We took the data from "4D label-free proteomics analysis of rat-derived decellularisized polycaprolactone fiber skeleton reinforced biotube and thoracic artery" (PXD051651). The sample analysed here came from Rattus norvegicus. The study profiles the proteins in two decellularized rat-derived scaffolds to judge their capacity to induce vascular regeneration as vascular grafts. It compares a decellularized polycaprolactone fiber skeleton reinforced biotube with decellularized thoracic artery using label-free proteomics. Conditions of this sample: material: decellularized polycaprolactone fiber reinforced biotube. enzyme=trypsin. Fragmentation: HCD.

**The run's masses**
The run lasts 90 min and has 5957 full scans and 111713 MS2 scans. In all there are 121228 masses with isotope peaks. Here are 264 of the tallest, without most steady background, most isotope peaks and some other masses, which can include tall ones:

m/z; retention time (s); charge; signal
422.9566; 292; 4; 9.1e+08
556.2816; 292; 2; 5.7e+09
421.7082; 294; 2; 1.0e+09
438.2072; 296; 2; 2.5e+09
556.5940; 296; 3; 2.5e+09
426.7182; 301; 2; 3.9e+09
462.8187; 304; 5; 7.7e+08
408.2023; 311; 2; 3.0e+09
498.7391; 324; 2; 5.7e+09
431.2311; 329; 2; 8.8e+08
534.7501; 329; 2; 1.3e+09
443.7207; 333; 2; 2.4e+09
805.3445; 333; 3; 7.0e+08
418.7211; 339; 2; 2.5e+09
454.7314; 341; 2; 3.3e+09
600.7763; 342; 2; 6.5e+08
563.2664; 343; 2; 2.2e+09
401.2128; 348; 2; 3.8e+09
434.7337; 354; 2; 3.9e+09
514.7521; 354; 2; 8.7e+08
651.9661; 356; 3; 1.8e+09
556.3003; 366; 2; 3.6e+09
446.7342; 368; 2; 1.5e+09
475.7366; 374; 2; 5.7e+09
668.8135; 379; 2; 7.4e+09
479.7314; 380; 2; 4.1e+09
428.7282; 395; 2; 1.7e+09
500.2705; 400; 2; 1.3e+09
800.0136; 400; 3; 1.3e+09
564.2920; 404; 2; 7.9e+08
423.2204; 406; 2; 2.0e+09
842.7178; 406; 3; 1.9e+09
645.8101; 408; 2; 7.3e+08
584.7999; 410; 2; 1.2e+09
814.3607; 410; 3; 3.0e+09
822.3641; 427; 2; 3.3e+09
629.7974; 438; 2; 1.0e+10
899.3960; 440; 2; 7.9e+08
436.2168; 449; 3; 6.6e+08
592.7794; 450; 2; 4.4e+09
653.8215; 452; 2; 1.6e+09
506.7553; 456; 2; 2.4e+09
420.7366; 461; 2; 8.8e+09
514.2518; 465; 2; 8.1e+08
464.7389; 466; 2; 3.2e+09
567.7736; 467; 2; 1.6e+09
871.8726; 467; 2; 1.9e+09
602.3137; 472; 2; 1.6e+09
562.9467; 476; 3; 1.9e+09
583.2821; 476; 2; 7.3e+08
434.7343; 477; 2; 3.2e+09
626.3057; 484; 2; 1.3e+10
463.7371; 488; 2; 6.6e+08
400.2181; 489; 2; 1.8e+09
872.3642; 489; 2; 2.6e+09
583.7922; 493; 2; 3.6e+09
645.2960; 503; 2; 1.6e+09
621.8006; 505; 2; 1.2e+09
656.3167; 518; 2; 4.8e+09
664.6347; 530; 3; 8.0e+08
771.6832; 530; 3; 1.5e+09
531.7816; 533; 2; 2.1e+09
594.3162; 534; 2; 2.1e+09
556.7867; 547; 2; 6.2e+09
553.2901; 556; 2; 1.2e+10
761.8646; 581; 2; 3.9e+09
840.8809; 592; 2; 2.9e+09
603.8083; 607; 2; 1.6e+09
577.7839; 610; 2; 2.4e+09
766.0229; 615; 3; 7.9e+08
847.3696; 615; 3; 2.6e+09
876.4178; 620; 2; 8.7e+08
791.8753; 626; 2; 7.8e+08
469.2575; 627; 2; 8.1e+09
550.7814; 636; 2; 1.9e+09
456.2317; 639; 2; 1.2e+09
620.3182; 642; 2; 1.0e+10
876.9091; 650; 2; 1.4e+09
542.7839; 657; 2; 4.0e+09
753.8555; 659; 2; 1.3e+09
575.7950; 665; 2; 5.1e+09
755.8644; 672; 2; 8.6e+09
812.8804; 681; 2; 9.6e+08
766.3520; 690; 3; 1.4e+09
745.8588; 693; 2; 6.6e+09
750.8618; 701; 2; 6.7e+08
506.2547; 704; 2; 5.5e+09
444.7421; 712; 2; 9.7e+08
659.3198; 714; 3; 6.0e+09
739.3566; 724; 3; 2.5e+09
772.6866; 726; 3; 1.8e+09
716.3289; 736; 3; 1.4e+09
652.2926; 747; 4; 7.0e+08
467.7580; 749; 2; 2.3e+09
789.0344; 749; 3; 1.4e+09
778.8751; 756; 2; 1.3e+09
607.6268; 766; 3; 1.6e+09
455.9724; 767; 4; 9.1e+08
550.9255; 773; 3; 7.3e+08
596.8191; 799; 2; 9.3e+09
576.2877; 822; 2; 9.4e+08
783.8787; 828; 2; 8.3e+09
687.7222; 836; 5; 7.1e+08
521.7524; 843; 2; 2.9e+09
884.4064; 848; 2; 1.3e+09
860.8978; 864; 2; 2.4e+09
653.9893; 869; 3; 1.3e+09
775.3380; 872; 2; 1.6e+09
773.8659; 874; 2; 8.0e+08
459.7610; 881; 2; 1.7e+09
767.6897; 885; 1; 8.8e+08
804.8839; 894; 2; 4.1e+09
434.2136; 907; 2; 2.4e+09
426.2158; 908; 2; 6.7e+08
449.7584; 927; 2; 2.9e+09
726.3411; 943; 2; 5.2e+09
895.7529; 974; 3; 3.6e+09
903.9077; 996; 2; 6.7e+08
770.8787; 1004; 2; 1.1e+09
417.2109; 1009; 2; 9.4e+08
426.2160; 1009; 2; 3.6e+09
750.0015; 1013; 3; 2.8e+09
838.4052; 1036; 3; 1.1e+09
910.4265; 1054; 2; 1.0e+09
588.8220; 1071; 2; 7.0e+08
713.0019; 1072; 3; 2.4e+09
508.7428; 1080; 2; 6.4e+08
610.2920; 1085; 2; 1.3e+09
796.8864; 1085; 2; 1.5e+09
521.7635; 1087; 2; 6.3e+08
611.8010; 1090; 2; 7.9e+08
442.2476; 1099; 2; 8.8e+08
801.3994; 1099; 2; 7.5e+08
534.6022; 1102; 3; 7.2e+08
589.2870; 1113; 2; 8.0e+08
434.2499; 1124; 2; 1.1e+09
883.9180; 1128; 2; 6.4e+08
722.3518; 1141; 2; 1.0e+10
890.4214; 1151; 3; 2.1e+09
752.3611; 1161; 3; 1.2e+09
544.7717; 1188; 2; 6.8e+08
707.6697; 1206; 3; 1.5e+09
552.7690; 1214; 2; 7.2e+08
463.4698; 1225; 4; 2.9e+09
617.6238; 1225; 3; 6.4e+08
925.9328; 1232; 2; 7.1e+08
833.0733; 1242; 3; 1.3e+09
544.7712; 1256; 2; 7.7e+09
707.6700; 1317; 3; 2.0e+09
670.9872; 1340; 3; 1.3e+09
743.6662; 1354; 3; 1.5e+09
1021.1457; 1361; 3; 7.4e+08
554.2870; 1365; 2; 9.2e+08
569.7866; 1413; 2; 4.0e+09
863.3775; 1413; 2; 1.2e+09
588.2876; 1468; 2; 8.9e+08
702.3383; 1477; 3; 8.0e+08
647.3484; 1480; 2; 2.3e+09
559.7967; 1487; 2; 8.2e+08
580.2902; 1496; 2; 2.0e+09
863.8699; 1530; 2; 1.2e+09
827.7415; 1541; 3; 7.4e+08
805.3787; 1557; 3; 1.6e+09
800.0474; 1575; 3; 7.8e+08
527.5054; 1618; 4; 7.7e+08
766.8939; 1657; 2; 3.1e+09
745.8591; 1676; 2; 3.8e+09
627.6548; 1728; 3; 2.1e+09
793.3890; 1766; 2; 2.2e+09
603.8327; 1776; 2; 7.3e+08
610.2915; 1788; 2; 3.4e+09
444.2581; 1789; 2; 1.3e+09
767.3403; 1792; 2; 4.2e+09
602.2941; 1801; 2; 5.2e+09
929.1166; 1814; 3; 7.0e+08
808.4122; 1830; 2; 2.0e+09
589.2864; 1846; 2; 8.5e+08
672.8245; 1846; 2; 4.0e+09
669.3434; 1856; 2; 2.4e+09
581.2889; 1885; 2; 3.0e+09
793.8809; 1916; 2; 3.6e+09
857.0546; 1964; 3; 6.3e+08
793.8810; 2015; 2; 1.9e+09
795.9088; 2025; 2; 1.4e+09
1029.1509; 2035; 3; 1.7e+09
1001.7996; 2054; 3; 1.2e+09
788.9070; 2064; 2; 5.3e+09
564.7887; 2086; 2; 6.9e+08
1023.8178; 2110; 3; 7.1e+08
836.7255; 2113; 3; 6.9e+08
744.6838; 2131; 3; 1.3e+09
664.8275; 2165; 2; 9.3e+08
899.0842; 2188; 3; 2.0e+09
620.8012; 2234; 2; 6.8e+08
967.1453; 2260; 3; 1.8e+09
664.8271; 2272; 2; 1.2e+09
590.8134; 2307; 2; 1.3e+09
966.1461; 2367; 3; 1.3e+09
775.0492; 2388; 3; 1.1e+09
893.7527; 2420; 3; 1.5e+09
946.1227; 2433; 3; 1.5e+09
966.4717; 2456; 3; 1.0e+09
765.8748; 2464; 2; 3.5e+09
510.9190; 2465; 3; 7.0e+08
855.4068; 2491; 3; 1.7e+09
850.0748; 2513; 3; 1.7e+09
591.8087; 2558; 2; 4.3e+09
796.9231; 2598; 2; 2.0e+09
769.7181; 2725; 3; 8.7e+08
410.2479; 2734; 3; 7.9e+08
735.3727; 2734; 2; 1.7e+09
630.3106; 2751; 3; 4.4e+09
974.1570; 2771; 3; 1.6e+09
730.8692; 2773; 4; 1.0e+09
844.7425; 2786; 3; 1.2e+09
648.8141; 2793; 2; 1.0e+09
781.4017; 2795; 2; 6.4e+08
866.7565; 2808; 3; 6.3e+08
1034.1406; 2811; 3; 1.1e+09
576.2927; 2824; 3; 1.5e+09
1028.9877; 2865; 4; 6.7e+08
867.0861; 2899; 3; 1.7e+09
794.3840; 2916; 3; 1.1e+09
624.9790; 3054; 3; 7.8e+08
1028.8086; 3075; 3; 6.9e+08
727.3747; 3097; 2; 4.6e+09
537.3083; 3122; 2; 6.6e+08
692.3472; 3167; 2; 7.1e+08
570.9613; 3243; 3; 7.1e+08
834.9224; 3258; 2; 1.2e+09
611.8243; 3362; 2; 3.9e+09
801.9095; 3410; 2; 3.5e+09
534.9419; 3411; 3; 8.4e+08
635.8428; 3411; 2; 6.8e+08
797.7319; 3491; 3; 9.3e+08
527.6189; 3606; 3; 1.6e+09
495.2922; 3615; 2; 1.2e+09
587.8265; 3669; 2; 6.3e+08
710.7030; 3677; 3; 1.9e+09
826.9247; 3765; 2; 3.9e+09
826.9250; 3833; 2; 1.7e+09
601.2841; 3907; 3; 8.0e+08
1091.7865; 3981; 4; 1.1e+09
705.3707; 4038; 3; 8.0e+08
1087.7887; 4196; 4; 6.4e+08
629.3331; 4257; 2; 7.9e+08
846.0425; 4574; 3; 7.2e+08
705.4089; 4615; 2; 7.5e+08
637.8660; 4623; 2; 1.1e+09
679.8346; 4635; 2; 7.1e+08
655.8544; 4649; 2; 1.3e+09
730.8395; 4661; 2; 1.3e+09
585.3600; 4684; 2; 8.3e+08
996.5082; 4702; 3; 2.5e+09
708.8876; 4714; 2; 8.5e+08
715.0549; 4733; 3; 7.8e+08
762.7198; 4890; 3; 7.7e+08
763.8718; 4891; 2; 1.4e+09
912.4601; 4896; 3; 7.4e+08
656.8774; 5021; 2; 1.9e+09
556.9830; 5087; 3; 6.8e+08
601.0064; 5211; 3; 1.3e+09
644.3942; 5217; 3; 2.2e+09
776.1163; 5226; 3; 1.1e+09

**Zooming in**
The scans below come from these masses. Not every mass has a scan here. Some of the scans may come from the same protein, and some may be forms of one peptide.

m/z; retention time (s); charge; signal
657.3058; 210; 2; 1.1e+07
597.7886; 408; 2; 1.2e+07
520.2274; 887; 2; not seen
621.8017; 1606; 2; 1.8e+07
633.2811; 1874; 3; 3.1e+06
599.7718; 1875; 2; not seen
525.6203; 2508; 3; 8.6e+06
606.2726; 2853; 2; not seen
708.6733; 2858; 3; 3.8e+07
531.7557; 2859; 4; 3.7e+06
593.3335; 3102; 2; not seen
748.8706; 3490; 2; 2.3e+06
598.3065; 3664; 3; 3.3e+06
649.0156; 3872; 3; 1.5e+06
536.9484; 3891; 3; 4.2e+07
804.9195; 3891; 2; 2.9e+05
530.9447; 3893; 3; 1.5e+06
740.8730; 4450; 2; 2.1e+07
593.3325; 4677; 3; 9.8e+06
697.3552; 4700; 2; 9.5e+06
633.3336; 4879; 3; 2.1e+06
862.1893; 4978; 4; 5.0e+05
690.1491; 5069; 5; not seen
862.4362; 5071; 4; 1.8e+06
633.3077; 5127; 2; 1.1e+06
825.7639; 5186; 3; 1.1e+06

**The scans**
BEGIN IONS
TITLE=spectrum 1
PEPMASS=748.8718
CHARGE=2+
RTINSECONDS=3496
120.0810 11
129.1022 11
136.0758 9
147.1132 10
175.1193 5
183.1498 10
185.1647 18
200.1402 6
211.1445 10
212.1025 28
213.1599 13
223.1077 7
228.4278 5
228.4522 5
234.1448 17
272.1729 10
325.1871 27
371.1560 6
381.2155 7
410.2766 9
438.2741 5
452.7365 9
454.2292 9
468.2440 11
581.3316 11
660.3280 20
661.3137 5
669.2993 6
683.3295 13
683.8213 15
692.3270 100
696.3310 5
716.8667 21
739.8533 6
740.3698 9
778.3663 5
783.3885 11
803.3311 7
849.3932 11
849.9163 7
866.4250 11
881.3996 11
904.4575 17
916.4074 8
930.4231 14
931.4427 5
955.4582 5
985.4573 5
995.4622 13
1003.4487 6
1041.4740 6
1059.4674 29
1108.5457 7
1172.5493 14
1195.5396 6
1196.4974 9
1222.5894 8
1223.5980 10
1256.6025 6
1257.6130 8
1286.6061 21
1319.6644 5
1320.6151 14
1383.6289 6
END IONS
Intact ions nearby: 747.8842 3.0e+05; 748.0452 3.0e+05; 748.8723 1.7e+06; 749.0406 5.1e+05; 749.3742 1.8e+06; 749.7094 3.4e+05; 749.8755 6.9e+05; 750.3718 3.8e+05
Ions assigned: [(147.11, "y1"), (234.14, "y2"), (381.22, "y3"), (468.24, "y4"), (581.33, "y5"), (783.39, "y7"), (930.42, "y8"), (1059.47, "y9"), (1172.55, "y10"), (692.33, "y12^2"), (211.14, "b2"), (325.19, "b3"), (438.27, "b4"), (916.41, "b8"), (129.10, "y1-H2O"), (866.43, "y8-CH4SO"), (995.46, "y9-CH4SO"), (1108.55, "y10-CH4SO"), (1222.59, "y11-CH4SO"), (660.33, "y12-CH4SO^2"), (183.15, "a2"), (410.28, "a4"), (716.87, "parent-CH4SO^2"), (212.10, "internal-PN"), (454.23, "internal-PNIE"), (120.08, "Imm-F"), (1223.60, "y11-CH4SO+i")]
Best match: IPNIEM(+15.99)SDLSFSK, 99%
From: Beta-2-microglobulin (B2m, P07151)

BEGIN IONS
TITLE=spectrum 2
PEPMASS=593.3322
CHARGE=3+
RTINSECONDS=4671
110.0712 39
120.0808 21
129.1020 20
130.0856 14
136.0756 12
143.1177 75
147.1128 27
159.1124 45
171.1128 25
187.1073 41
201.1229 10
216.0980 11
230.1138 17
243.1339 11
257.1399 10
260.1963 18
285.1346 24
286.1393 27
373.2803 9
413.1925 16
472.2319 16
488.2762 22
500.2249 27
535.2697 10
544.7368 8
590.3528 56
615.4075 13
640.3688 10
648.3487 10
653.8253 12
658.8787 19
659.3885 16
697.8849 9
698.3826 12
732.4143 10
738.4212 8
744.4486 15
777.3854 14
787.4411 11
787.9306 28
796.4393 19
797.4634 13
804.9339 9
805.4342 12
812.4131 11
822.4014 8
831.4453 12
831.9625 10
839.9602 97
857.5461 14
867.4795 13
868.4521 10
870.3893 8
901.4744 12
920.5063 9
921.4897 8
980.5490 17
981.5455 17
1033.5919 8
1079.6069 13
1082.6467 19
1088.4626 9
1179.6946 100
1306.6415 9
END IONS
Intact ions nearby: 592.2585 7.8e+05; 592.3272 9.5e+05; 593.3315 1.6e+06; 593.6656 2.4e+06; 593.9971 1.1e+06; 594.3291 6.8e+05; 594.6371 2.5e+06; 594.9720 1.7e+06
Ions assigned: [(147.11, "y1"), (260.20, "y2"), (373.28, "y3"), (615.41, "y5"), (744.45, "y6"), (1082.65, "y9"), (1179.69, "y10"), (590.35, "y10^2"), (658.88, "y11^2"), (732.41, "y12^2"), (796.44, "y13^2"), (839.96, "y14^2"), (187.11, "b2"), (129.10, "y1-H2O"), (130.09, "y1-NH3"), (787.44, "y13-H2O^2"), (787.93, "y13-NH3^2"), (831.45, "y14-NH3^2"), (159.11, "a2"), (216.10, "internal-SQ"), (243.13, "internal-IE"), (257.14, "internal-FH-CO"), (285.13, "internal-FH"), (413.19, "internal-QFH"), (500.22, "internal-SQFH"), (110.07, "Imm-H"), (120.08, "Imm-F")]
Best match: VSQFHPPQIEIELLK, 99%
From: Beta-2-microglobulin (B2m, P07151)

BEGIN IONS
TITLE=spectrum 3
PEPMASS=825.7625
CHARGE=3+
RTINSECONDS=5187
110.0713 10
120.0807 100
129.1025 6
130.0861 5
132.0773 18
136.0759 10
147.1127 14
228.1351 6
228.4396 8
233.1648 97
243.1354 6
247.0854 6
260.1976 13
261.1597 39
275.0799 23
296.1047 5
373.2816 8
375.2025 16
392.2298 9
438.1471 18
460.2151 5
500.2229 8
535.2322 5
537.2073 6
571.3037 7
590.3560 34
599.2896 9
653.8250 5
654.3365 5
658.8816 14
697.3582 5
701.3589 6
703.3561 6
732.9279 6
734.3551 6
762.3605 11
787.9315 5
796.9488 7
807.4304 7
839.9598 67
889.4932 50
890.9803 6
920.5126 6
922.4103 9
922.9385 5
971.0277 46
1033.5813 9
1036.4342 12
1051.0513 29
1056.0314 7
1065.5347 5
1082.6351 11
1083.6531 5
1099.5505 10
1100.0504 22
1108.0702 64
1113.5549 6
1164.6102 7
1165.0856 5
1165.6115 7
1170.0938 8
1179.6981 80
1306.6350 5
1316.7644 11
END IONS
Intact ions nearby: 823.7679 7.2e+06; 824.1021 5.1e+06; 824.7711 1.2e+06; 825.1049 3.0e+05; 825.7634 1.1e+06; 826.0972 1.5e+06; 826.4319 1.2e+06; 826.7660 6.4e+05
Against scan 2, this peptide measures about 697.29 Da heavier. The peaks in common include scan 2's y1, y2, y3, y9, y10, y10^2, y11^2 and y14^2.
Ions assigned: [(147.11, "y1"), (260.20, "y2"), (373.28, "y3"), (1082.64, "y9"), (1179.70, "y10"), (590.36, "y10^2"), (1316.76, "y11"), (658.88, "y11^2"), (839.96, "y14^2"), (889.49, "y15^2"), (971.03, "y16^2"), (1051.05, "y17^2"), (1108.07, "y18^2"), (1164.61, "y19^2"), (261.16, "b2"), (375.20, "b3"), (535.23, "b4"), (1165.09, "b19^2"), (129.10, "y1-H2O"), (130.09, "y1-NH3"), (787.93, "y13-NH3^2"), (1099.55, "b18-H2O^2"), (233.16, "a2"), (228.14, "internal-LN"), (243.14, "internal-IE"), (247.09, "internal-NC(+57.02)-CO"), (275.08, "internal-NC(+57.02)"), (438.15, "internal-NC(+57.02)Y"), (500.22, "internal-SQFH"), (110.07, "Imm-H"), (120.08, "Imm-F"), (136.08, "Imm-Y"), (1100.05, "b18-H2O^2+i")]
Best match: FLNC(+57.02)YVSQFHPPQIEIELLK, 99%
From: Beta-2-microglobulin (B2m, P07151)

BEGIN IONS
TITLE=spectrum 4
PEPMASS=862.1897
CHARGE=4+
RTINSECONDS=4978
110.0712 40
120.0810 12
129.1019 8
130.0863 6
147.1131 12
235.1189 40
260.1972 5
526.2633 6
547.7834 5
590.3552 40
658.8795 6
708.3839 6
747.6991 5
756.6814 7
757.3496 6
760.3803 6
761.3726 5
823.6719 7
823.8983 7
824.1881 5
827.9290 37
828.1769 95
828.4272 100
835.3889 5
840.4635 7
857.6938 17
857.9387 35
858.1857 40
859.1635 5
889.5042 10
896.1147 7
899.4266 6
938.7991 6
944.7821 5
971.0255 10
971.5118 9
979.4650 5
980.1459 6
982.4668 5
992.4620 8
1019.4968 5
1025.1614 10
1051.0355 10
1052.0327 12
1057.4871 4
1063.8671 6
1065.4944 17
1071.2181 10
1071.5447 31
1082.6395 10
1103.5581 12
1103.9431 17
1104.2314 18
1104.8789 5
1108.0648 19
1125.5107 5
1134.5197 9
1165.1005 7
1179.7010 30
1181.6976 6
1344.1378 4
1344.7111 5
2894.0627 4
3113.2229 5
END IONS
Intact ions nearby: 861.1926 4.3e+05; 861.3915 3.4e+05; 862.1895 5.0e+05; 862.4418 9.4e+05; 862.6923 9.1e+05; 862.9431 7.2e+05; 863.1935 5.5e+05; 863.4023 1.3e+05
Against scan 3, this peptide measures about 970.46 Da heavier. Shared peaks include scan 3's y9, y10, y10^2, y11^2, y15^2, y16^2, y17^2 and y18^2.
Ions assigned: [(147.11, "y1"), (260.20, "y2"), (1082.64, "y9"), (1179.70, "y10"), (590.36, "y10^2"), (658.88, "y11^2"), (889.50, "y15^2"), (971.03, "y16^2"), (1051.04, "y17^2"), (1108.06, "y18^2"), (896.11, "y22^3"), (1071.22, "y27^3"), (1103.56, "y28^3"), (827.93, "y28^4"), (235.12, "b2"), (760.38, "b7"), (1065.49, "b18^2"), (1025.16, "b26^3"), (129.10, "y1-H2O"), (130.09, "y1-NH3"), (1125.51, "b19-NH3^2"), (857.69, "parent-H2O^4"), (857.94, "parent-NH3^4"), (526.26, "internal-PENGK"), (110.07, "Imm-H"), (120.08, "Imm-F"), (828.18, "y28^4+i"), (828.43, "y28^4+2i"), (858.19, "parent-NH3^4+i"), (1071.54, "y27^3+i")]
Best match: HPPENGKPNFLNC(+57.02)YVSQFHPPQIEIELLK, 90%
From: Beta-2-microglobulin (B2m, P07151)

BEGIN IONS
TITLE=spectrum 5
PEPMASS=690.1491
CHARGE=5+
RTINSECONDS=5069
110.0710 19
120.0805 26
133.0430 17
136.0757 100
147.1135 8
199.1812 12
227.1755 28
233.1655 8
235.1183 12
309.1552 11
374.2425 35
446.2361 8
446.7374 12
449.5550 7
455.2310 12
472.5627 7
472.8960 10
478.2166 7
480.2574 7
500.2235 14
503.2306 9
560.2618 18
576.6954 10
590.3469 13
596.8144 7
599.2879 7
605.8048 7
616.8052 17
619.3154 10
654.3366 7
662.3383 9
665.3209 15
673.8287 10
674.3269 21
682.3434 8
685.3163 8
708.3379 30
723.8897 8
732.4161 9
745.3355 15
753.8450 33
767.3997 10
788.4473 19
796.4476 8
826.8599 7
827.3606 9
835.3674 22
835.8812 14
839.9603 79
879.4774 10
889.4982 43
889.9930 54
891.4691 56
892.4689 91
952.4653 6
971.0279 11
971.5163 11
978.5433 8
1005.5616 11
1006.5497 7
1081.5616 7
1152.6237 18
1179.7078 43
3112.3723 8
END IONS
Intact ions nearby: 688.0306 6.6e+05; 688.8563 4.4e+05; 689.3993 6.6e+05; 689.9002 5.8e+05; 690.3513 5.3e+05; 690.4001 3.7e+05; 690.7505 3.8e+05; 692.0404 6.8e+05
Compared with scan 4, the neutral mass is about 0.98 Da heavier. The peaks in common include scan 4's b2, y1, y10, y10^2, y15^2 and y16^2.
Ions assigned: [(147.11, "y1"), (1179.71, "y10"), (590.35, "y10^2"), (732.42, "y12^2"), (796.45, "y13^2"), (839.96, "y14^2"), (889.50, "y15^2"), (971.03, "y16^2"), (235.12, "b2"), (560.26, "b10^2"), (616.81, "b11^2"), (673.83, "b12^2"), (449.56, "b12^3"), (753.85, "b13^2"), (835.37, "b14^2"), (478.22, "b9-NH3^2"), (665.32, "b12-NH3^2"), (745.34, "b13-NH3^2"), (826.86, "b14-NH3^2"), (199.18, "internal-LL-CO"), (227.18, "internal-LL"), (500.22, "internal-SQFH"), (110.07, "Imm-H"), (120.08, "Imm-F"), (133.04, "Imm-C(cam)"), (136.08, "Imm-Y"), (827.36, "b14-NH3^2+i"), (889.99, "y15^2+i")]
Best match: HPPEN(+0.98)GKPNFLNC(+57.02)YVSQFHPPQIEIELLK, 70%; or HPPENGKPN(+0.98)FLNC(+57.02)YVSQFHPPQIEIELLK, 10%
Too few site-determining ions to place the modification firmly.
From: Beta-2-microglobulin (B2m, P07151), if the peptide is right

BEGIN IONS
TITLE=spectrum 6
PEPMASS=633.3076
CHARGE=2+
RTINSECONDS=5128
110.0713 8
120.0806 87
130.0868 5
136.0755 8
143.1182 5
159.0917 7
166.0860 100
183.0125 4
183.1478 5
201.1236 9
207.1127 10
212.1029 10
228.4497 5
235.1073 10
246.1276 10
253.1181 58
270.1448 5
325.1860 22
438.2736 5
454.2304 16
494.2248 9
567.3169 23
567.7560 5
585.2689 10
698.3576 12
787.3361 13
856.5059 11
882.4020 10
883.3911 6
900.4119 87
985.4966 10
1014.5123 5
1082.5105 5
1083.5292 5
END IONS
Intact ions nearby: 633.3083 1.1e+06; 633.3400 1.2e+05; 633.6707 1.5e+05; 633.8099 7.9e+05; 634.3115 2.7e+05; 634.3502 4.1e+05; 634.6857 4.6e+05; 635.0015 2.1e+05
Ions assigned: [(166.09, "y1"), (253.12, "y2"), (325.19, "b3"), (438.27, "b4"), (567.32, "b5"), (698.36, "b6"), (900.41, "b8"), (235.11, "y2-H2O"), (882.40, "b8-H2O"), (883.39, "b8-NH3"), (1082.51, "b10-H2O"), (183.15, "a2"), (201.12, "internal-LS"), (212.10, "internal-PN"), (454.23, "internal-PNIE"), (585.27, "internal-PNIEM"), (120.08, "Imm-F")]
Best match: IPNIEMSDLSF, 99%
From: Beta-2-microglobulin (B2m, P07151)

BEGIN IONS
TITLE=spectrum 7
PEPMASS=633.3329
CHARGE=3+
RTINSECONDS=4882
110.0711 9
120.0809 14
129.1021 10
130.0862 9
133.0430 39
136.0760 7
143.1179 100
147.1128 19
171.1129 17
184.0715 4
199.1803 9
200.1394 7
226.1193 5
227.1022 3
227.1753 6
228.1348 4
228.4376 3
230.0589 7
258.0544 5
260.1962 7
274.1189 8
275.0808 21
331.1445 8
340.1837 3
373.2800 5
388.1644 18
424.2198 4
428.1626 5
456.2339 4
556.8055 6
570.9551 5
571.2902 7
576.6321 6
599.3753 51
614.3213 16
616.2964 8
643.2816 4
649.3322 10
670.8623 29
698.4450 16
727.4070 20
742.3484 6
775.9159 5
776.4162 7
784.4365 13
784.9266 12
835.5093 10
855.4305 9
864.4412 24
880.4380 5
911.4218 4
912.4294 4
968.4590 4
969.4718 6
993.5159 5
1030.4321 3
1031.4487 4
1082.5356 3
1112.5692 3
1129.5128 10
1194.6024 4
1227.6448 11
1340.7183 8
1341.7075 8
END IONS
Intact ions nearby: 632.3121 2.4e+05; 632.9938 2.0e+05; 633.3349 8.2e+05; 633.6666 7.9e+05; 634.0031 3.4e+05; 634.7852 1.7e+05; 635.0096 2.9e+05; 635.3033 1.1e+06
Ions assigned: [(147.11, "y1"), (260.20, "y2"), (373.28, "y3"), (599.38, "y5"), (698.45, "y6"), (835.51, "y7"), (556.81, "y9^2"), (1227.64, "y10"), (614.32, "y10^2"), (1340.72, "y11"), (670.86, "y11^2"), (727.41, "y12^2"), (784.44, "y13^2"), (864.44, "y14^2"), (576.63, "y14^3"), (171.11, "b2"), (331.14, "b3"), (129.10, "y1-H2O"), (130.09, "y1-NH3"), (775.92, "y13-NH3^2"), (855.43, "y14-H2O^2"), (428.16, "b4-NH3"), (143.12, "a2"), (199.18, "internal-LL-CO"), (200.14, "internal-NL-CO"), (227.10, "internal-PE"), (227.18, "internal-LL"), (228.13, "internal-NL"), (275.08, "internal-C(+57.02)N"), (340.18, "internal-PEL"), (388.16, "internal-IC(+57.02)N"), (110.07, "Imm-H"), (133.04, "Imm-C(cam)"), (136.08, "Imm-Y"), (776.42, "y13-NH3^2+i")]
Best match: GIC(+57.02)NLLDNYHVPELIK, 99%
From: Leucine-rich PPR motif-containing protein, mitochondrial (Lrpprc, Q5SGE0)

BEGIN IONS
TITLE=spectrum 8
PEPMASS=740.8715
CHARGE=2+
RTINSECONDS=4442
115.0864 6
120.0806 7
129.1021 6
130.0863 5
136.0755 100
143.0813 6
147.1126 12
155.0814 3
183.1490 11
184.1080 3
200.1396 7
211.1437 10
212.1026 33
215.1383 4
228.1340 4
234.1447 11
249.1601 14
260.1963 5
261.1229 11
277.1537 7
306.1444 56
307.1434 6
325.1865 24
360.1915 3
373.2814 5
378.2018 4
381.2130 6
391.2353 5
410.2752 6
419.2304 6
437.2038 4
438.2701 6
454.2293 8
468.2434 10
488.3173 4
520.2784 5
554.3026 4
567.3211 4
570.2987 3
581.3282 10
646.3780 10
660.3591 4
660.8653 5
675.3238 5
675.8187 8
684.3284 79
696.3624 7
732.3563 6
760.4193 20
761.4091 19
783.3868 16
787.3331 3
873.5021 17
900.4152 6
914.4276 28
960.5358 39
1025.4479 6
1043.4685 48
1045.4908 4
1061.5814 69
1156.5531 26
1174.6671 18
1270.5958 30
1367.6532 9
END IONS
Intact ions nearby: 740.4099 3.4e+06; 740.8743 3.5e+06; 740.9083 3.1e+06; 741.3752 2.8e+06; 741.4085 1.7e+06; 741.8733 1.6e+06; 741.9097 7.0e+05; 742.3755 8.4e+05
Relative to scan 1, this peptide measures about 16.00 Da lighter. Shared peaks include scan 1's b3, b4, y1, y2, y3, y4, y5 and y7. Moved by the same mass, divided by the ion's charge: scan 1's b8 to 900.42, y8 to 914.43, y9 to 1043.47, y10 to 1156.55, y12^2 to 684.33.
Ions assigned: [(147.11, "y1"), (234.14, "y2"), (381.21, "y3"), (468.24, "y4"), (581.33, "y5"), (783.39, "y7"), (914.43, "y8"), (1043.47, "y9"), (1156.55, "y10"), (1270.60, "y11"), (1367.65, "y12"), (684.33, "y12^2"), (211.14, "b2"), (325.19, "b3"), (438.27, "b4"), (900.42, "b8"), (129.10, "y1-H2O"), (130.09, "y1-NH3"), (675.32, "y12-H2O^2"), (675.82, "y12-NH3^2"), (183.15, "a2"), (410.28, "a4"), (732.36, "parent-NH3^2"), (184.11, "internal-PN-CO"), (200.14, "internal-NI-CO"), (212.10, "internal-PN"), (228.13, "internal-NI"), (454.23, "internal-PNIE"), (120.08, "Imm-F")]
Best match: IPNIEMSDLSFSK, 99%
From: Beta-2-microglobulin (B2m, P07151)

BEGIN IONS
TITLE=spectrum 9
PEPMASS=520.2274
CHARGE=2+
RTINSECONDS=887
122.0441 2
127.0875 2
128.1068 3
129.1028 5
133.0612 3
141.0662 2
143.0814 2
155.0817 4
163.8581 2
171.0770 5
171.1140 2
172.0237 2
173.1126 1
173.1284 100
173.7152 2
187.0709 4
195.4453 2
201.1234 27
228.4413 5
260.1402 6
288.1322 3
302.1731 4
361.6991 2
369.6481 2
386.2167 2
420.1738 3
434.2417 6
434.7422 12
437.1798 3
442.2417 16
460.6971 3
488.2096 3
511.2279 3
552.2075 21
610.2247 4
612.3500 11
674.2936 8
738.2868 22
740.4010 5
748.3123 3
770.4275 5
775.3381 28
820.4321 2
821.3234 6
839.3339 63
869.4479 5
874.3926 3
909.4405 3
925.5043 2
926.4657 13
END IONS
Ions assigned: [(437.18, "y3"), (552.21, "y4"), (738.29, "y5"), (369.65, "y5^2"), (839.33, "y6"), (420.17, "y6^2"), (201.12, "b2"), (302.17, "b3"), (874.39, "b7"), (488.21, "y4-CH4SO"), (775.34, "y6-CH4SO"), (821.32, "y6-H2O"), (460.70, "y7-H2O^2"), (173.13, "a2"), (511.23, "parent-H2O^2"), (260.14, "internal-TW-CO"), (288.13, "internal-TW")]
Best match: TVTWDRDM(+15.99), 98%
From: Beta-2-microglobulin (B2m, P07151)

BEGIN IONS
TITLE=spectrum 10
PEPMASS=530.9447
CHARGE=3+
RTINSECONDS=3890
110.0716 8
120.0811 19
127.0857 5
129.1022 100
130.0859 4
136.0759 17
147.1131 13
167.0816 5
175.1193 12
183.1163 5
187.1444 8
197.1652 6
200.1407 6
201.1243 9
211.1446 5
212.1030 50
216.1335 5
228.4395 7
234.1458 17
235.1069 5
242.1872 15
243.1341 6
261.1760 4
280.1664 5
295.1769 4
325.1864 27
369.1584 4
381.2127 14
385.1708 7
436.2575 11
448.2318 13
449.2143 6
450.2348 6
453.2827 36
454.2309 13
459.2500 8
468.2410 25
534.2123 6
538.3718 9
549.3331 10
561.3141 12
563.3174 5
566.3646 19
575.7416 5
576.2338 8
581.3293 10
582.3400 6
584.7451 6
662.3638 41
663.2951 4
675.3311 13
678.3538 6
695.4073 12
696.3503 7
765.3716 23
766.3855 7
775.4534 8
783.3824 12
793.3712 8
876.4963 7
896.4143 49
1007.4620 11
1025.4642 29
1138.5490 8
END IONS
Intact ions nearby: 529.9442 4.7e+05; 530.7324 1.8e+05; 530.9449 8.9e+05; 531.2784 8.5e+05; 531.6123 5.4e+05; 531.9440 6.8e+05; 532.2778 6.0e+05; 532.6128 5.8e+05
Relative to scan 8, the neutral mass is about 110.08 Da heavier. The peaks in common include that scan's y1, y2, y3, y4 and y5.
Ions assigned: [(147.11, "y1"), (234.15, "y2"), (381.21, "y3"), (468.24, "y4"), (581.33, "y5"), (696.35, "y6"), (765.37, "y7"), (896.41, "y8"), (1025.46, "y9"), (1138.55, "y10"), (675.33, "y12^2"), (242.19, "b2"), (453.28, "b4"), (566.36, "b5"), (695.41, "b6"), (448.23, "b8^2"), (129.10, "y1-H2O"), (130.09, "y1-NH3"), (216.13, "y2-H2O"), (450.23, "y4-H2O"), (563.32, "y5-H2O"), (678.35, "y6-H2O"), (1007.46, "y9-H2O"), (436.26, "b4-NH3"), (549.33, "b5-NH3"), (538.37, "a5"), (201.12, "internal-LS"), (211.14, "internal-IP"), (212.10, "internal-PN"), (235.11, "internal-SF"), (243.13, "internal-IE"), (325.19, "internal-IPN"), (385.17, "internal-S(-18.01)DLS"), (454.23, "internal-PNIE"), (120.08, "Imm-F")]
Best match: KIPNIEMS(-18.01)DLSFSK, 65%; or KIPNIEMSD(-18.01)LSFSK, 20%
Too few site-determining ions to place the modification firmly.
From: Beta-2-microglobulin (B2m, P07151)

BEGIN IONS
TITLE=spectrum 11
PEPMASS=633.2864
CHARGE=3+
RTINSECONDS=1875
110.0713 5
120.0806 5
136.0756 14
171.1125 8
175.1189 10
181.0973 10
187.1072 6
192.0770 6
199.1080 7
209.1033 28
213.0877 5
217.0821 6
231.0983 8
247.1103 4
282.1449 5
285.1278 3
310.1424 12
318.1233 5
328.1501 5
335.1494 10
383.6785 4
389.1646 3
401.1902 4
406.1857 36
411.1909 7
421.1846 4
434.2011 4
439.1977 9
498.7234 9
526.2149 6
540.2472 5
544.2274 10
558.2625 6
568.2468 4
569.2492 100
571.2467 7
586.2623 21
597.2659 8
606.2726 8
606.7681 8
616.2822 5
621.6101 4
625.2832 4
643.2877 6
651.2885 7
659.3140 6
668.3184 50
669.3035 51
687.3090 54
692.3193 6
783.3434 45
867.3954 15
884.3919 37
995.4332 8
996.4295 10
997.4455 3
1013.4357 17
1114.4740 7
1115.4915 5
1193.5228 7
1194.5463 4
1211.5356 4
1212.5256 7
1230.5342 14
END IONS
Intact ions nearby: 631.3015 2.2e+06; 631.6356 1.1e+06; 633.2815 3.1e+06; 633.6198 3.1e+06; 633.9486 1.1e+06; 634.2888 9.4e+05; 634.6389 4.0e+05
Ions assigned: [(175.12, "y1"), (335.15, "y2"), (406.19, "y3"), (569.25, "y4"), (285.13, "y4^2"), (668.32, "y5"), (783.34, "y6"), (884.39, "y7"), (1013.44, "y8"), (1114.47, "y9"), (1211.54, "y10"), (606.27, "y10^2"), (209.10, "b2"), (439.20, "b4"), (586.26, "b5"), (687.31, "b6"), (1115.49, "b10"), (1230.53, "b11"), (318.12, "y2-NH3"), (389.16, "y3-NH3"), (651.29, "y5-NH3"), (995.43, "y8-H2O"), (1193.52, "y10-H2O"), (597.27, "y10-H2O^2"), (421.18, "b4-H2O"), (568.25, "b5-H2O"), (669.30, "b6-H2O"), (383.68, "b7-H2O^2"), (867.40, "b8-H2O"), (434.20, "b8-H2O^2"), (498.72, "b9-H2O^2"), (1212.53, "b11-H2O"), (606.77, "b11-H2O^2"), (659.31, "a6"), (171.11, "internal-TP-CO"), (181.10, "internal-TP-H2O"), (199.11, "internal-TP"), (213.09, "internal-TE-H2O"), (217.08, "internal-TD"), (231.10, "internal-TE"), (310.14, "internal-PTE-H2O"), (328.15, "internal-PTE"), (544.23, "internal-PTETD"), (110.07, "Imm-H"), (120.08, "Imm-F"), (136.08, "Imm-Y"), (996.43, "y8-H2O+i")]
Best match: AHTEFTPTETDVYAC(+57.02)R, 99%
From: Beta-2-microglobulin (B2m, P07151)

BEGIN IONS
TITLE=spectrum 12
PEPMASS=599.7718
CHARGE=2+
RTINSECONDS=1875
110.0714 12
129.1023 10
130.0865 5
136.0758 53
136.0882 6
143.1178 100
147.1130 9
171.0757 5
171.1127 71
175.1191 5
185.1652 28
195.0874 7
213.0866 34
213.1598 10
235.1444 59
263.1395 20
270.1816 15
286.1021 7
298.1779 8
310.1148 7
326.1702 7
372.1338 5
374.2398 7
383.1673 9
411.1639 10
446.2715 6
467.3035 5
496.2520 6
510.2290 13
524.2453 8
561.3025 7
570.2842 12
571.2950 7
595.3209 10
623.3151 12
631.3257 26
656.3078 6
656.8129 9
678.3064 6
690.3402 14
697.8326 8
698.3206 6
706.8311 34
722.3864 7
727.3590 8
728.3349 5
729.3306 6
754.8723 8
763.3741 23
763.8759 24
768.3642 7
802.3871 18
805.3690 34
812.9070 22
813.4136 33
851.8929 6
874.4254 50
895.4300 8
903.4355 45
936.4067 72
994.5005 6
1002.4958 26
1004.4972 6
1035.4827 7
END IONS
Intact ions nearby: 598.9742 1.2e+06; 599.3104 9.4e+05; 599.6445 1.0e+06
Ions assigned: [(175.12, "y1"), (446.27, "y4"), (561.30, "y5"), (690.34, "y6"), (805.37, "y7"), (936.41, "y8"), (1035.48, "y9"), (263.14, "b2"), (235.14, "a2"), (136.08, "Imm-Y")]
Best match: YVMDEDALSR, 99%
From: RAS p21 protein activator 4 (Rasa4, D3ZQH9)

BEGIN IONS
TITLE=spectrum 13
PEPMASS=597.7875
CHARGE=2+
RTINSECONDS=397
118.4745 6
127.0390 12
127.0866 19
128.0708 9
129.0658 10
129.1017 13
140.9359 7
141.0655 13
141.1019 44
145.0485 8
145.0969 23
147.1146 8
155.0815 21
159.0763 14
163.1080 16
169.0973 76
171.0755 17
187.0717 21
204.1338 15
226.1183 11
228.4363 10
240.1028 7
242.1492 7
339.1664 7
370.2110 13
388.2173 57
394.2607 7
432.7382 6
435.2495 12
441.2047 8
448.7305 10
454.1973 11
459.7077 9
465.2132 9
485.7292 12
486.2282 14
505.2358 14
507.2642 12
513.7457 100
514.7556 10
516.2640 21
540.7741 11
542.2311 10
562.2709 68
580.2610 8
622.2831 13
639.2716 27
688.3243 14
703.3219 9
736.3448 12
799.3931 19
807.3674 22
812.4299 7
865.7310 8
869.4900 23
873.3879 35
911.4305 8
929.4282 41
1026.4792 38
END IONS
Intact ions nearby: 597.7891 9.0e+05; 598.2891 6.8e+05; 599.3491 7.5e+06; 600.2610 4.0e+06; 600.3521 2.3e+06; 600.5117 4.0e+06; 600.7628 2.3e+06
Ions assigned: no ion series assigned
Best match: unknown

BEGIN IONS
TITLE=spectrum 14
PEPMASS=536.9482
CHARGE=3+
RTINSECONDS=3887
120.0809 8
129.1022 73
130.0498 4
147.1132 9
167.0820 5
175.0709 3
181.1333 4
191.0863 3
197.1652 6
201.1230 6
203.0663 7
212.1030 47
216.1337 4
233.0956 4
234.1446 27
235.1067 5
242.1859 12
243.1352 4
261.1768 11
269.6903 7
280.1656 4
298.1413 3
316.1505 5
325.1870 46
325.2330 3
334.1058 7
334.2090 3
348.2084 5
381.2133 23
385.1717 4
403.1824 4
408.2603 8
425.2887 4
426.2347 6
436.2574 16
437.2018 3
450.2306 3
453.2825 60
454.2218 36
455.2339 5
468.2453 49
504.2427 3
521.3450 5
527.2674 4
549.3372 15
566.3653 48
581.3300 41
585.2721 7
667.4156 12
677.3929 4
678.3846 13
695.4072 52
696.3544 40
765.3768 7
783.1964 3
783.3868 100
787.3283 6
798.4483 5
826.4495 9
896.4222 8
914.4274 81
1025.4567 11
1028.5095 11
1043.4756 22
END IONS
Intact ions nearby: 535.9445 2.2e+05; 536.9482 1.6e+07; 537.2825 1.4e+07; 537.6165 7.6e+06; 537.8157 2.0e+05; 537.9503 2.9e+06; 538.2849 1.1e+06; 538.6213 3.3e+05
Relative to scan 8, the neutral mass is about 128.09 Da heavier. The peaks in common include that scan's y1, y2, y3, y4, y5, y7, y8 and y9. Moved by the same mass: scan 8's b3 to 453.28 (b4 here), b4 to 566.37 (b5 here), b8 to 1028.51 (b9 here).
Ions assigned: [(147.11, "y1"), (234.14, "y2"), (381.21, "y3"), (468.25, "y4"), (581.33, "y5"), (696.35, "y6"), (783.39, "y7"), (914.43, "y8"), (1043.48, "y9"), (242.19, "b2"), (453.28, "b4"), (566.37, "b5"), (695.41, "b6"), (348.21, "b6^2"), (826.45, "b7"), (1028.51, "b9"), (129.10, "y1-H2O"), (216.13, "y2-H2O"), (450.23, "y4-H2O"), (765.38, "y7-H2O"), (896.42, "y8-H2O"), (1025.46, "y9-H2O"), (436.26, "b4-NH3"), (549.34, "b5-NH3"), (677.39, "b6-H2O"), (678.38, "b6-NH3"), (425.29, "a4"), (667.42, "a6"), (175.07, "internal-SD-CO"), (201.12, "internal-LS"), (203.07, "internal-SD"), (212.10, "internal-PN"), (235.11, "internal-SF"), (243.14, "internal-IE"), (298.14, "internal-SDL-H2O"), (316.15, "internal-SDL"), (325.19, "internal-IPN"), (334.11, "internal-MSD"), (403.18, "internal-SDLS"), (585.27, "internal-PNIEM"), (120.08, "Imm-F")]
Best match: KIPNIEMSDLSFSK, 99%
From: Beta-2-microglobulin (B2m, P07151)

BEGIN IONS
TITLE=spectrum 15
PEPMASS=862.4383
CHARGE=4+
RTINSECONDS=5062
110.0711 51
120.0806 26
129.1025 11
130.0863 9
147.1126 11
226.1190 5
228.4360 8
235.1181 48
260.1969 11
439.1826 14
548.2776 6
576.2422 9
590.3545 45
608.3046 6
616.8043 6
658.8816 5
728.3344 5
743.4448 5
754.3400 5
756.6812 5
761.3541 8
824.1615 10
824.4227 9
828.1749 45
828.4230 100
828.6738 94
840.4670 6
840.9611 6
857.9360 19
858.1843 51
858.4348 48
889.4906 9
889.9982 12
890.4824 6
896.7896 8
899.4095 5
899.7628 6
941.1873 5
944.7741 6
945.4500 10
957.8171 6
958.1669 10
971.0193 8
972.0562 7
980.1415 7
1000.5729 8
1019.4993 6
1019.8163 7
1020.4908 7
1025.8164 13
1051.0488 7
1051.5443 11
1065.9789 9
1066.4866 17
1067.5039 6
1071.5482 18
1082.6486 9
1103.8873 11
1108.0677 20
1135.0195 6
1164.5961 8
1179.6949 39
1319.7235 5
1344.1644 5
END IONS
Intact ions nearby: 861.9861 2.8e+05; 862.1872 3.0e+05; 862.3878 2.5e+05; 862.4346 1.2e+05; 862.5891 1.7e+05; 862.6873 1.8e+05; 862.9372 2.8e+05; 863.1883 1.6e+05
Relative to scan 4, this peptide measures about 0.99 Da heavier. Shared peaks include that scan's y9, y10, y10^2, y11^2, y15^2, y16^2, y17^2 and y18^2. Shifted by that mass, divided by the ion's charge: that scan's b18^2 to 1065.98, y27^3 to 1071.55, y28^3 to 1103.89.
Ions assigned: [(147.11, "y1"), (260.20, "y2"), (1082.65, "y9"), (1179.69, "y10"), (590.35, "y10^2"), (658.88, "y11^2"), (889.49, "y15^2"), (971.02, "y16^2"), (1051.05, "y17^2"), (1108.07, "y18^2"), (1164.60, "y19^2"), (957.82, "y24^3"), (1071.55, "y27^3"), (1103.89, "y28^3"), (235.12, "b2"), (576.24, "b5"), (761.35, "b7"), (616.80, "b11^2"), (1065.98, "b18^2"), (756.68, "b19^3"), (944.77, "b24^3"), (129.10, "y1-H2O"), (130.09, "y1-NH3"), (857.94, "parent-H2O^4"), (858.18, "parent-NH3^4"), (226.12, "internal-PQ"), (439.18, "internal-PPEN(+0.98)"), (110.07, "Imm-H"), (120.08, "Imm-F"), (858.43, "parent-NH3^4+i"), (890.00, "y15^2+i"), (1051.54, "y17^2+i"), (1066.49, "b18^2+i")]
Best match: HPPEN(+0.98)GKPNFLNC(+57.02)YVSQFHPPQIEIELLK, 95%
From: Beta-2-microglobulin (B2m, P07151)

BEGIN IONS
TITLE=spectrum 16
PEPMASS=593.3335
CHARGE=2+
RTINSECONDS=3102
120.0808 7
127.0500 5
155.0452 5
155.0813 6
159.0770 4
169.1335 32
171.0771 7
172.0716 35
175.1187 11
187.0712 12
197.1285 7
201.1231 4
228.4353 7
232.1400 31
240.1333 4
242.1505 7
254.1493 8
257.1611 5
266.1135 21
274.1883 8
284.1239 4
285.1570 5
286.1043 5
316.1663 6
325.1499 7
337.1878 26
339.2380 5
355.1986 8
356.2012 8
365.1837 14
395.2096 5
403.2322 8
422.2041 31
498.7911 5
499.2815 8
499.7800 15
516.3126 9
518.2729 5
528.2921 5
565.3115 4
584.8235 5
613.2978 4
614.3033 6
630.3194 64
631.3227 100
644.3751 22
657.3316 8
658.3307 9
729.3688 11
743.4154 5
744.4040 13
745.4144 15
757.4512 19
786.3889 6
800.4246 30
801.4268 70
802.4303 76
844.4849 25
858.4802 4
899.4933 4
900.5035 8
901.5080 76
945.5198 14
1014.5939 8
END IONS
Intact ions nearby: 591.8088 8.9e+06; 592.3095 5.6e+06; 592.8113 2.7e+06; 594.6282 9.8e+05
Ions assigned: [(175.12, "y1"), (274.19, "y2"), (403.23, "y3"), (516.31, "y4"), (644.38, "y5"), (757.45, "y6"), (844.48, "y7"), (901.51, "y8"), (1014.59, "y9"), (172.07, "b2"), (285.16, "b3"), (499.28, "y4-NH3"), (498.79, "y9-H2O^2"), (155.05, "b2-NH3"), (325.15, "b4-NH3"), (257.16, "a3"), (584.82, "parent-NH3^2")]
Best match: GNLGSLQLEVR, 99%
From: RAS p21 protein activator 4 (Rasa4, D3ZQH9)

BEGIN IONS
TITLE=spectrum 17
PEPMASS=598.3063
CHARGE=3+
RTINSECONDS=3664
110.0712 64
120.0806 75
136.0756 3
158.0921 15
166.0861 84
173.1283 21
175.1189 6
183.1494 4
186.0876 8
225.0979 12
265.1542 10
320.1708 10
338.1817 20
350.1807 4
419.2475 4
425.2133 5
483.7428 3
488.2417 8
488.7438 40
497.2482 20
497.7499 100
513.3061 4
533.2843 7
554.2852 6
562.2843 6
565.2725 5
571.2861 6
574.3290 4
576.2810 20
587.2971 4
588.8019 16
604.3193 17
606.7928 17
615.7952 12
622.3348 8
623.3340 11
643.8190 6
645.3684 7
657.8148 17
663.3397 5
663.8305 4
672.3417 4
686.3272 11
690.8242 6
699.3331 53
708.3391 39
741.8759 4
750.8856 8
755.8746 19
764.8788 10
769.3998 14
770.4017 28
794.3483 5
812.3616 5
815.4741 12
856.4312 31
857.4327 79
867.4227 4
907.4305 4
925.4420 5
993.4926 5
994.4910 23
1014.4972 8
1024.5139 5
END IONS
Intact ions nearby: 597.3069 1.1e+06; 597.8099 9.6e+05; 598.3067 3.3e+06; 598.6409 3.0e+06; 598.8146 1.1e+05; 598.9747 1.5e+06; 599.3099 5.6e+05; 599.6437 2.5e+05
Ions assigned: [(166.09, "y1"), (265.15, "y2"), (186.09, "b2"), (533.28, "b5"), (604.32, "b6"), (1014.50, "b10"), (576.28, "b11^2"), (657.81, "b12^2"), (708.34, "b13^2"), (764.88, "b14^2"), (587.30, "b6-NH3"), (158.09, "a2"), (110.07, "Imm-H"), (120.08, "Imm-F"), (136.08, "Imm-Y")]
Best match: NAPLHAPPSEHYTIVF, 99%
From: Plasma membrane calcium-transporting ATPase 1 (Atp2b1, P11505)

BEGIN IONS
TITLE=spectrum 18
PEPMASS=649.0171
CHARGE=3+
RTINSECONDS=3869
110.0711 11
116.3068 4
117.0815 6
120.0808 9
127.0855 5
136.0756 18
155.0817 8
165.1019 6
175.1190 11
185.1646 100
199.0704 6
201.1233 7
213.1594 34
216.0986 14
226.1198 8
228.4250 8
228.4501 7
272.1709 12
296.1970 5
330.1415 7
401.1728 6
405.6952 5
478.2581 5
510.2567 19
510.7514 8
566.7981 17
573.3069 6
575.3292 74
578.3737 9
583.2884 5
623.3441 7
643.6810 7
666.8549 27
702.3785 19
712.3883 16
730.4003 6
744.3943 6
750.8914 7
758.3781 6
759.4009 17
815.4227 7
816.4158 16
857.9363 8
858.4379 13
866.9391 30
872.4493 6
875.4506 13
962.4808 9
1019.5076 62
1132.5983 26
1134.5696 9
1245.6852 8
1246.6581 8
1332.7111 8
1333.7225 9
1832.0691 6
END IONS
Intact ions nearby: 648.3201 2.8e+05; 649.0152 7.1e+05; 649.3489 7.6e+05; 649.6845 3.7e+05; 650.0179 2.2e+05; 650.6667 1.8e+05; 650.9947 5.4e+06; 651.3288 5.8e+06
Ions assigned: [(175.12, "y1"), (575.33, "y5"), (712.39, "y6"), (875.45, "y7"), (962.48, "y8"), (1019.51, "y9"), (510.26, "y9^2"), (1132.60, "y10"), (566.80, "y10^2"), (1245.69, "y11"), (623.34, "y11^2"), (1332.71, "y12"), (666.85, "y12^2"), (702.38, "y13^2"), (759.40, "y14^2"), (816.42, "y15^2"), (866.94, "y16^2"), (213.16, "b2"), (858.44, "y7-NH3"), (750.89, "y14-NH3^2"), (857.94, "y16-H2O^2"), (296.20, "b3-H2O"), (185.16, "a2"), (127.09, "internal-PG-CO"), (155.08, "internal-PG"), (201.12, "internal-SL"), (216.10, "internal-TN"), (330.14, "internal-TNN"), (110.07, "Imm-H"), (120.08, "Imm-F"), (136.08, "Imm-Y"), (1333.72, "y12+i")]
Best match: VITNNASLLGSYHPGVFR, 99%
From: RAS p21 protein activator 4 (Rasa4, D3ZQH9)

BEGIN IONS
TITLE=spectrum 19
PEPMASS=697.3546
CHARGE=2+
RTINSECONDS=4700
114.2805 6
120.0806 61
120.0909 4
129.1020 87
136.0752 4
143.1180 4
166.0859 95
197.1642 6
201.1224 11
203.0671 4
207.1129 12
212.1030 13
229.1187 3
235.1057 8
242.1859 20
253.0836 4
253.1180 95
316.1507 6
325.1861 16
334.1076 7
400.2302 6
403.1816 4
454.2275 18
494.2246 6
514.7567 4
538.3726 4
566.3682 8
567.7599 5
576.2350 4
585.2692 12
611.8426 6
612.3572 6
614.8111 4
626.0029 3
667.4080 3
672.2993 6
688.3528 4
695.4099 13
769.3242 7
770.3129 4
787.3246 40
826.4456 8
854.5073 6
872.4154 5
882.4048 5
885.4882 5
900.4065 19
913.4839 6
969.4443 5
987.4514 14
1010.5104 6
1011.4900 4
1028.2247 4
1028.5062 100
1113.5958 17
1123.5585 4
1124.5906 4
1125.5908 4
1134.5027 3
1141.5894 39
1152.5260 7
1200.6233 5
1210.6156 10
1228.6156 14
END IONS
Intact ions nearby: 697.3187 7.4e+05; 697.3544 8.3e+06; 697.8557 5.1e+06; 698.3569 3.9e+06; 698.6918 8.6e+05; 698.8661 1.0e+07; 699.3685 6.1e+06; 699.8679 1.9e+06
Relative to scan 6, this peptide measures about 128.09 Da heavier. Recurring here: scan 6's y1 and y2. Shifted by that mass: scan 6's b4 to 566.37 (b5 here), b5 to 695.41 (b6 here), b6 to 826.45 (b7 here), b8 to 1028.51 (b9 here).
Ions assigned: [(166.09, "y1"), (253.12, "y2"), (1152.53, "y10"), (242.19, "b2"), (566.37, "b5"), (695.41, "b6"), (826.45, "b7"), (913.48, "b8"), (1028.51, "b9"), (514.76, "b9^2"), (1141.59, "b10"), (1228.62, "b11"), (614.81, "b11^2"), (235.11, "y2-H2O"), (1134.50, "y10-H2O"), (1010.51, "b9-H2O"), (1011.49, "b9-NH3"), (1210.62, "b11-H2O"), (538.37, "a5"), (667.41, "a6"), (885.49, "a8"), (1113.60, "a10"), (1200.62, "a11"), (688.35, "parent-H2O^2"), (201.12, "internal-LS"), (203.07, "internal-SD"), (212.10, "internal-PN"), (229.12, "internal-DL"), (316.15, "internal-SDL"), (325.19, "internal-IPN"), (334.11, "internal-MSD"), (403.18, "internal-SDLS"), (454.23, "internal-PNIE"), (585.27, "internal-PNIEM"), (672.30, "internal-PNIEMS"), (120.08, "Imm-F")]
Best match: KIPNIEMSDLSF, 99%
From: Beta-2-microglobulin (B2m, P07151)

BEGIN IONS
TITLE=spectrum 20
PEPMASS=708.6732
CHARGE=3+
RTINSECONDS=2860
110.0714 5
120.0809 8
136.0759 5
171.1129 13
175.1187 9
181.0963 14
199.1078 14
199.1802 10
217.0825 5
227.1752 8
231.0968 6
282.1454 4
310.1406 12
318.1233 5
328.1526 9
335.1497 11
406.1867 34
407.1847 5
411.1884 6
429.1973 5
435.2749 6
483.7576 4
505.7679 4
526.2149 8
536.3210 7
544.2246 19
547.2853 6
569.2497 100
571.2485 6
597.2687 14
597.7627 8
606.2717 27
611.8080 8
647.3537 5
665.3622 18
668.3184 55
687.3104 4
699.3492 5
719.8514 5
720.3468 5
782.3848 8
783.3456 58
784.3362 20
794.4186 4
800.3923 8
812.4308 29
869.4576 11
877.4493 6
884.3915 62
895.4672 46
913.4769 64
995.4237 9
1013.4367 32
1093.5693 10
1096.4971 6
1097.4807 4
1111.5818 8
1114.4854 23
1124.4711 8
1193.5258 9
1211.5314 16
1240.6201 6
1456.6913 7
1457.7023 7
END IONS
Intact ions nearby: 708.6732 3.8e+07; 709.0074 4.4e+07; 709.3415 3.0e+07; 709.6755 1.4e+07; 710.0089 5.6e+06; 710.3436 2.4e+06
Relative to scan 11, this peptide measures about 226.16 Da heavier. The peaks in common include that scan's y4, y5, y6, y7, y8, y9, y10 and y10^2. Shifted by that mass: that scan's b2 to 435.27 (b4 here), b4 to 665.36 (b6 here), b5 to 812.43 (b7 here), b6 to 913.48 (b8 here), b11 to 1456.69 (b13 here).
Ions assigned: [(175.12, "y1"), (335.15, "y2"), (406.19, "y3"), (569.25, "y4"), (668.32, "y5"), (783.35, "y6"), (884.39, "y7"), (1013.44, "y8"), (1114.49, "y9"), (1211.53, "y10"), (606.27, "y10^2"), (227.18, "b2"), (435.27, "b4"), (536.32, "b5"), (665.36, "b6"), (812.43, "b7"), (913.48, "b8"), (505.77, "b9^2"), (1111.58, "b10"), (1240.62, "b11"), (1456.69, "b13"), (318.12, "y2-NH3"), (995.42, "y8-H2O"), (1193.53, "y10-H2O"), (597.27, "y10-H2O^2"), (597.76, "y10-NH3^2"), (647.35, "b6-H2O"), (794.42, "b7-H2O"), (895.47, "b8-H2O"), (1093.57, "b10-H2O"), (547.29, "b10-H2O^2"), (611.81, "b11-H2O^2"), (719.85, "b13-H2O^2"), (199.18, "a2"), (171.11, "internal-TP-CO"), (181.10, "internal-TP-H2O"), (199.11, "internal-TP"), (217.08, "internal-TD"), (231.10, "internal-TE"), (310.14, "internal-PTE-H2O"), (328.15, "internal-PTE"), (429.20, "internal-TPTE"), (544.22, "internal-PTETD"), (110.07, "Imm-H"), (120.08, "Imm-F"), (136.08, "Imm-Y"), (720.35, "b13-H2O^2+i"), (1457.70, "b13+i")]
Best match: ILAHTEFTPTETDVYAC(+57.02)R, 99%
From: Beta-2-microglobulin (B2m, P07151)

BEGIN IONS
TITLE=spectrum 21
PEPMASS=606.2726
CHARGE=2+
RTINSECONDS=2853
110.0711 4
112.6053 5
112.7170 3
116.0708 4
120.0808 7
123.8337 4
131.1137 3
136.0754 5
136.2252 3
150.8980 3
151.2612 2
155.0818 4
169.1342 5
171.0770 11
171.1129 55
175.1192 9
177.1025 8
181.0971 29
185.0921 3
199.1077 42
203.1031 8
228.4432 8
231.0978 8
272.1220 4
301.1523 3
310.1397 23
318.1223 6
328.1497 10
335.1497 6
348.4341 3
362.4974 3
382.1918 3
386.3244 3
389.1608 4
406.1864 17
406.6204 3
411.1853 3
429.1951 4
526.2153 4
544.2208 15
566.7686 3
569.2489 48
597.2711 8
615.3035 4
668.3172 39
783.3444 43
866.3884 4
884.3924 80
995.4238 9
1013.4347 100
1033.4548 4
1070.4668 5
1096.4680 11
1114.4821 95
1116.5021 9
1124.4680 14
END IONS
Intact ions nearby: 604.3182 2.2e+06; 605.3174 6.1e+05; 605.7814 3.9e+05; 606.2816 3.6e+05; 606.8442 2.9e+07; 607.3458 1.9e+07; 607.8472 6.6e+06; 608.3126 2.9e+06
Compared with scan 11, the neutral mass is about 686.31 Da lighter. Shared peaks include that scan's y2, y3, y4, y5, y6, y7, y8 and y9. Shifted by that mass: scan 11's b10 to 429.20 (b4 here), b11 to 544.22 (b5 here).
Ions assigned: [(175.12, "y1"), (335.15, "y2"), (406.19, "y3"), (569.25, "y4"), (668.32, "y5"), (783.34, "y6"), (884.39, "y7"), (1013.43, "y8"), (1114.48, "y9"), (199.11, "b2"), (328.15, "b3"), (429.20, "b4"), (544.22, "b5"), (318.12, "y2-NH3"), (389.16, "y3-NH3"), (866.39, "y7-H2O"), (995.42, "y8-H2O"), (1096.47, "y9-H2O"), (181.10, "b2-H2O"), (310.14, "b3-H2O"), (411.19, "b4-H2O"), (526.22, "b5-H2O"), (171.11, "a2"), (597.27, "parent-H2O^2"), (203.10, "internal-TE-CO"), (231.10, "internal-TE"), (136.08, "Imm-Y")]
Best match: PTETDVYAC(+57.02)R, 99%
From: Beta-2-microglobulin (B2m, P07151)

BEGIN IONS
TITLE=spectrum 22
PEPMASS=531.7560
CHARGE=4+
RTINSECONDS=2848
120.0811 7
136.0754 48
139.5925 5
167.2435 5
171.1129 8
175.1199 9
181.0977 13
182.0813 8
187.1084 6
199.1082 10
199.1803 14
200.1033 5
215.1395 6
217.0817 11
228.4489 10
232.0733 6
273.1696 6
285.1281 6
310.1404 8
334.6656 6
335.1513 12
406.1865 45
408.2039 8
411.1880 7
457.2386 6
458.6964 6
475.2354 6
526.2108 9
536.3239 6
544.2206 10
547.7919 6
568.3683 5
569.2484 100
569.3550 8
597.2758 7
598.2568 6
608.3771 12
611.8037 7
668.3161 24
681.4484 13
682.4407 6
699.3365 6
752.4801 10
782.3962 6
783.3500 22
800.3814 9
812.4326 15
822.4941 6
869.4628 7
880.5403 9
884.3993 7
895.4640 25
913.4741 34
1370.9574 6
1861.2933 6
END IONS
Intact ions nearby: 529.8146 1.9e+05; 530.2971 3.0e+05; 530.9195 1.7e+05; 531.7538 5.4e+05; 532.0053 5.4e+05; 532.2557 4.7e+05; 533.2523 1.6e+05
Same neutral mass as scan 20, in a different charge state and at about the same time. Recurring here: that scan's b8, y1, y2, y3, y4, y5, y6 and y7.
Ions assigned: [(175.12, "y1"), (335.15, "y2"), (406.19, "y3"), (569.25, "y4"), (285.13, "y4^2"), (668.32, "y5"), (334.67, "y5^2"), (783.35, "y6"), (884.40, "y7"), (536.32, "b5"), (812.43, "b7"), (913.47, "b8"), (457.24, "b8^2"), (597.28, "y10-H2O^2"), (895.46, "b8-H2O"), (611.80, "b11-H2O^2"), (199.18, "a2"), (171.11, "internal-TP-CO"), (181.10, "internal-TP-H2O"), (199.11, "internal-TP"), (217.08, "internal-TD"), (120.08, "Imm-F"), (136.08, "Imm-Y")]
Best match: ILAHTEFTPTETDVYAC(+57.02)R, 99%
From: Beta-2-microglobulin (B2m, P07151)

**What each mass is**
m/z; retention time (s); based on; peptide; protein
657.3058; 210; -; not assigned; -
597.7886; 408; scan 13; not assigned; -
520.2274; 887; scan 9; TVTWDRDM(+15.99); B2m
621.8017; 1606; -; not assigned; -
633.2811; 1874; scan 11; AHTEFTPTETDVYAC(+57.02)R; B2m
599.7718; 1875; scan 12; YVMDEDALSR; Rasa4
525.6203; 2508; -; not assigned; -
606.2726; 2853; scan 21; PTETDVYAC(+57.02)R; B2m
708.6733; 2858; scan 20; ILAHTEFTPTETDVYAC(+57.02)R; B2m
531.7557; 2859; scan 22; ILAHTEFTPTETDVYAC(+57.02)R; B2m
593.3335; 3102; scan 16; GNLGSLQLEVR; Rasa4
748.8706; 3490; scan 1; IPNIEM(+15.99)SDLSFSK; B2m
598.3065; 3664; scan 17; NAPLHAPPSEHYTIVF; Atp2b1
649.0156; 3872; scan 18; VITNNASLLGSYHPGVFR; Rasa4
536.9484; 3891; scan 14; KIPNIEMSDLSFSK; B2m
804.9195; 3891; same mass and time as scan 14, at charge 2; KIPNIEMSDLSFSK; B2m
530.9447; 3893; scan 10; KIPNIEMS(-18.01)DLSFSK (site uncertain); B2m
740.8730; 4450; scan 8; IPNIEMSDLSFSK; B2m
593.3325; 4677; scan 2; VSQFHPPQIEIELLK; B2m
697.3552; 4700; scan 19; KIPNIEMSDLSF; B2m
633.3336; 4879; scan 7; GIC(+57.02)NLLDNYHVPELIK; Lrpprc
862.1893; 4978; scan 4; HPPENGKPNFLNC(+57.02)YVSQFHPPQIEIELLK; B2m
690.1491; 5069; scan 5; HPPEN(+0.98)GKPNFLNC(+57.02)YVSQFHPPQIEIELLK (uncertain); B2m, if the peptide is right
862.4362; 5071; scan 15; HPPEN(+0.98)GKPNFLNC(+57.02)YVSQFHPPQIEIELLK; B2m
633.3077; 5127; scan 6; IPNIEMSDLSF; B2m
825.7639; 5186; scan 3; FLNC(+57.02)YVSQFHPPQIEIELLK; B2m

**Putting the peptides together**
- Scans 1, 2, 3, 4, 6, 8, 9, 10, 11, 14, 15, 19, 20, 21 and 22: 11 peptides of Beta-2-microglobulin (B2m, P07151). These scans cover residues 33-61, 65-78, 84-101 and 112-119 of its 119 residues. Scan 5 may belong here too.
- Scans 12, 16 and 18: 3 peptides of RAS p21 protein activator 4 (Rasa4, D3ZQH9). These scans cover residues 137-146, 312-322 and 736-753 of its 869 residues.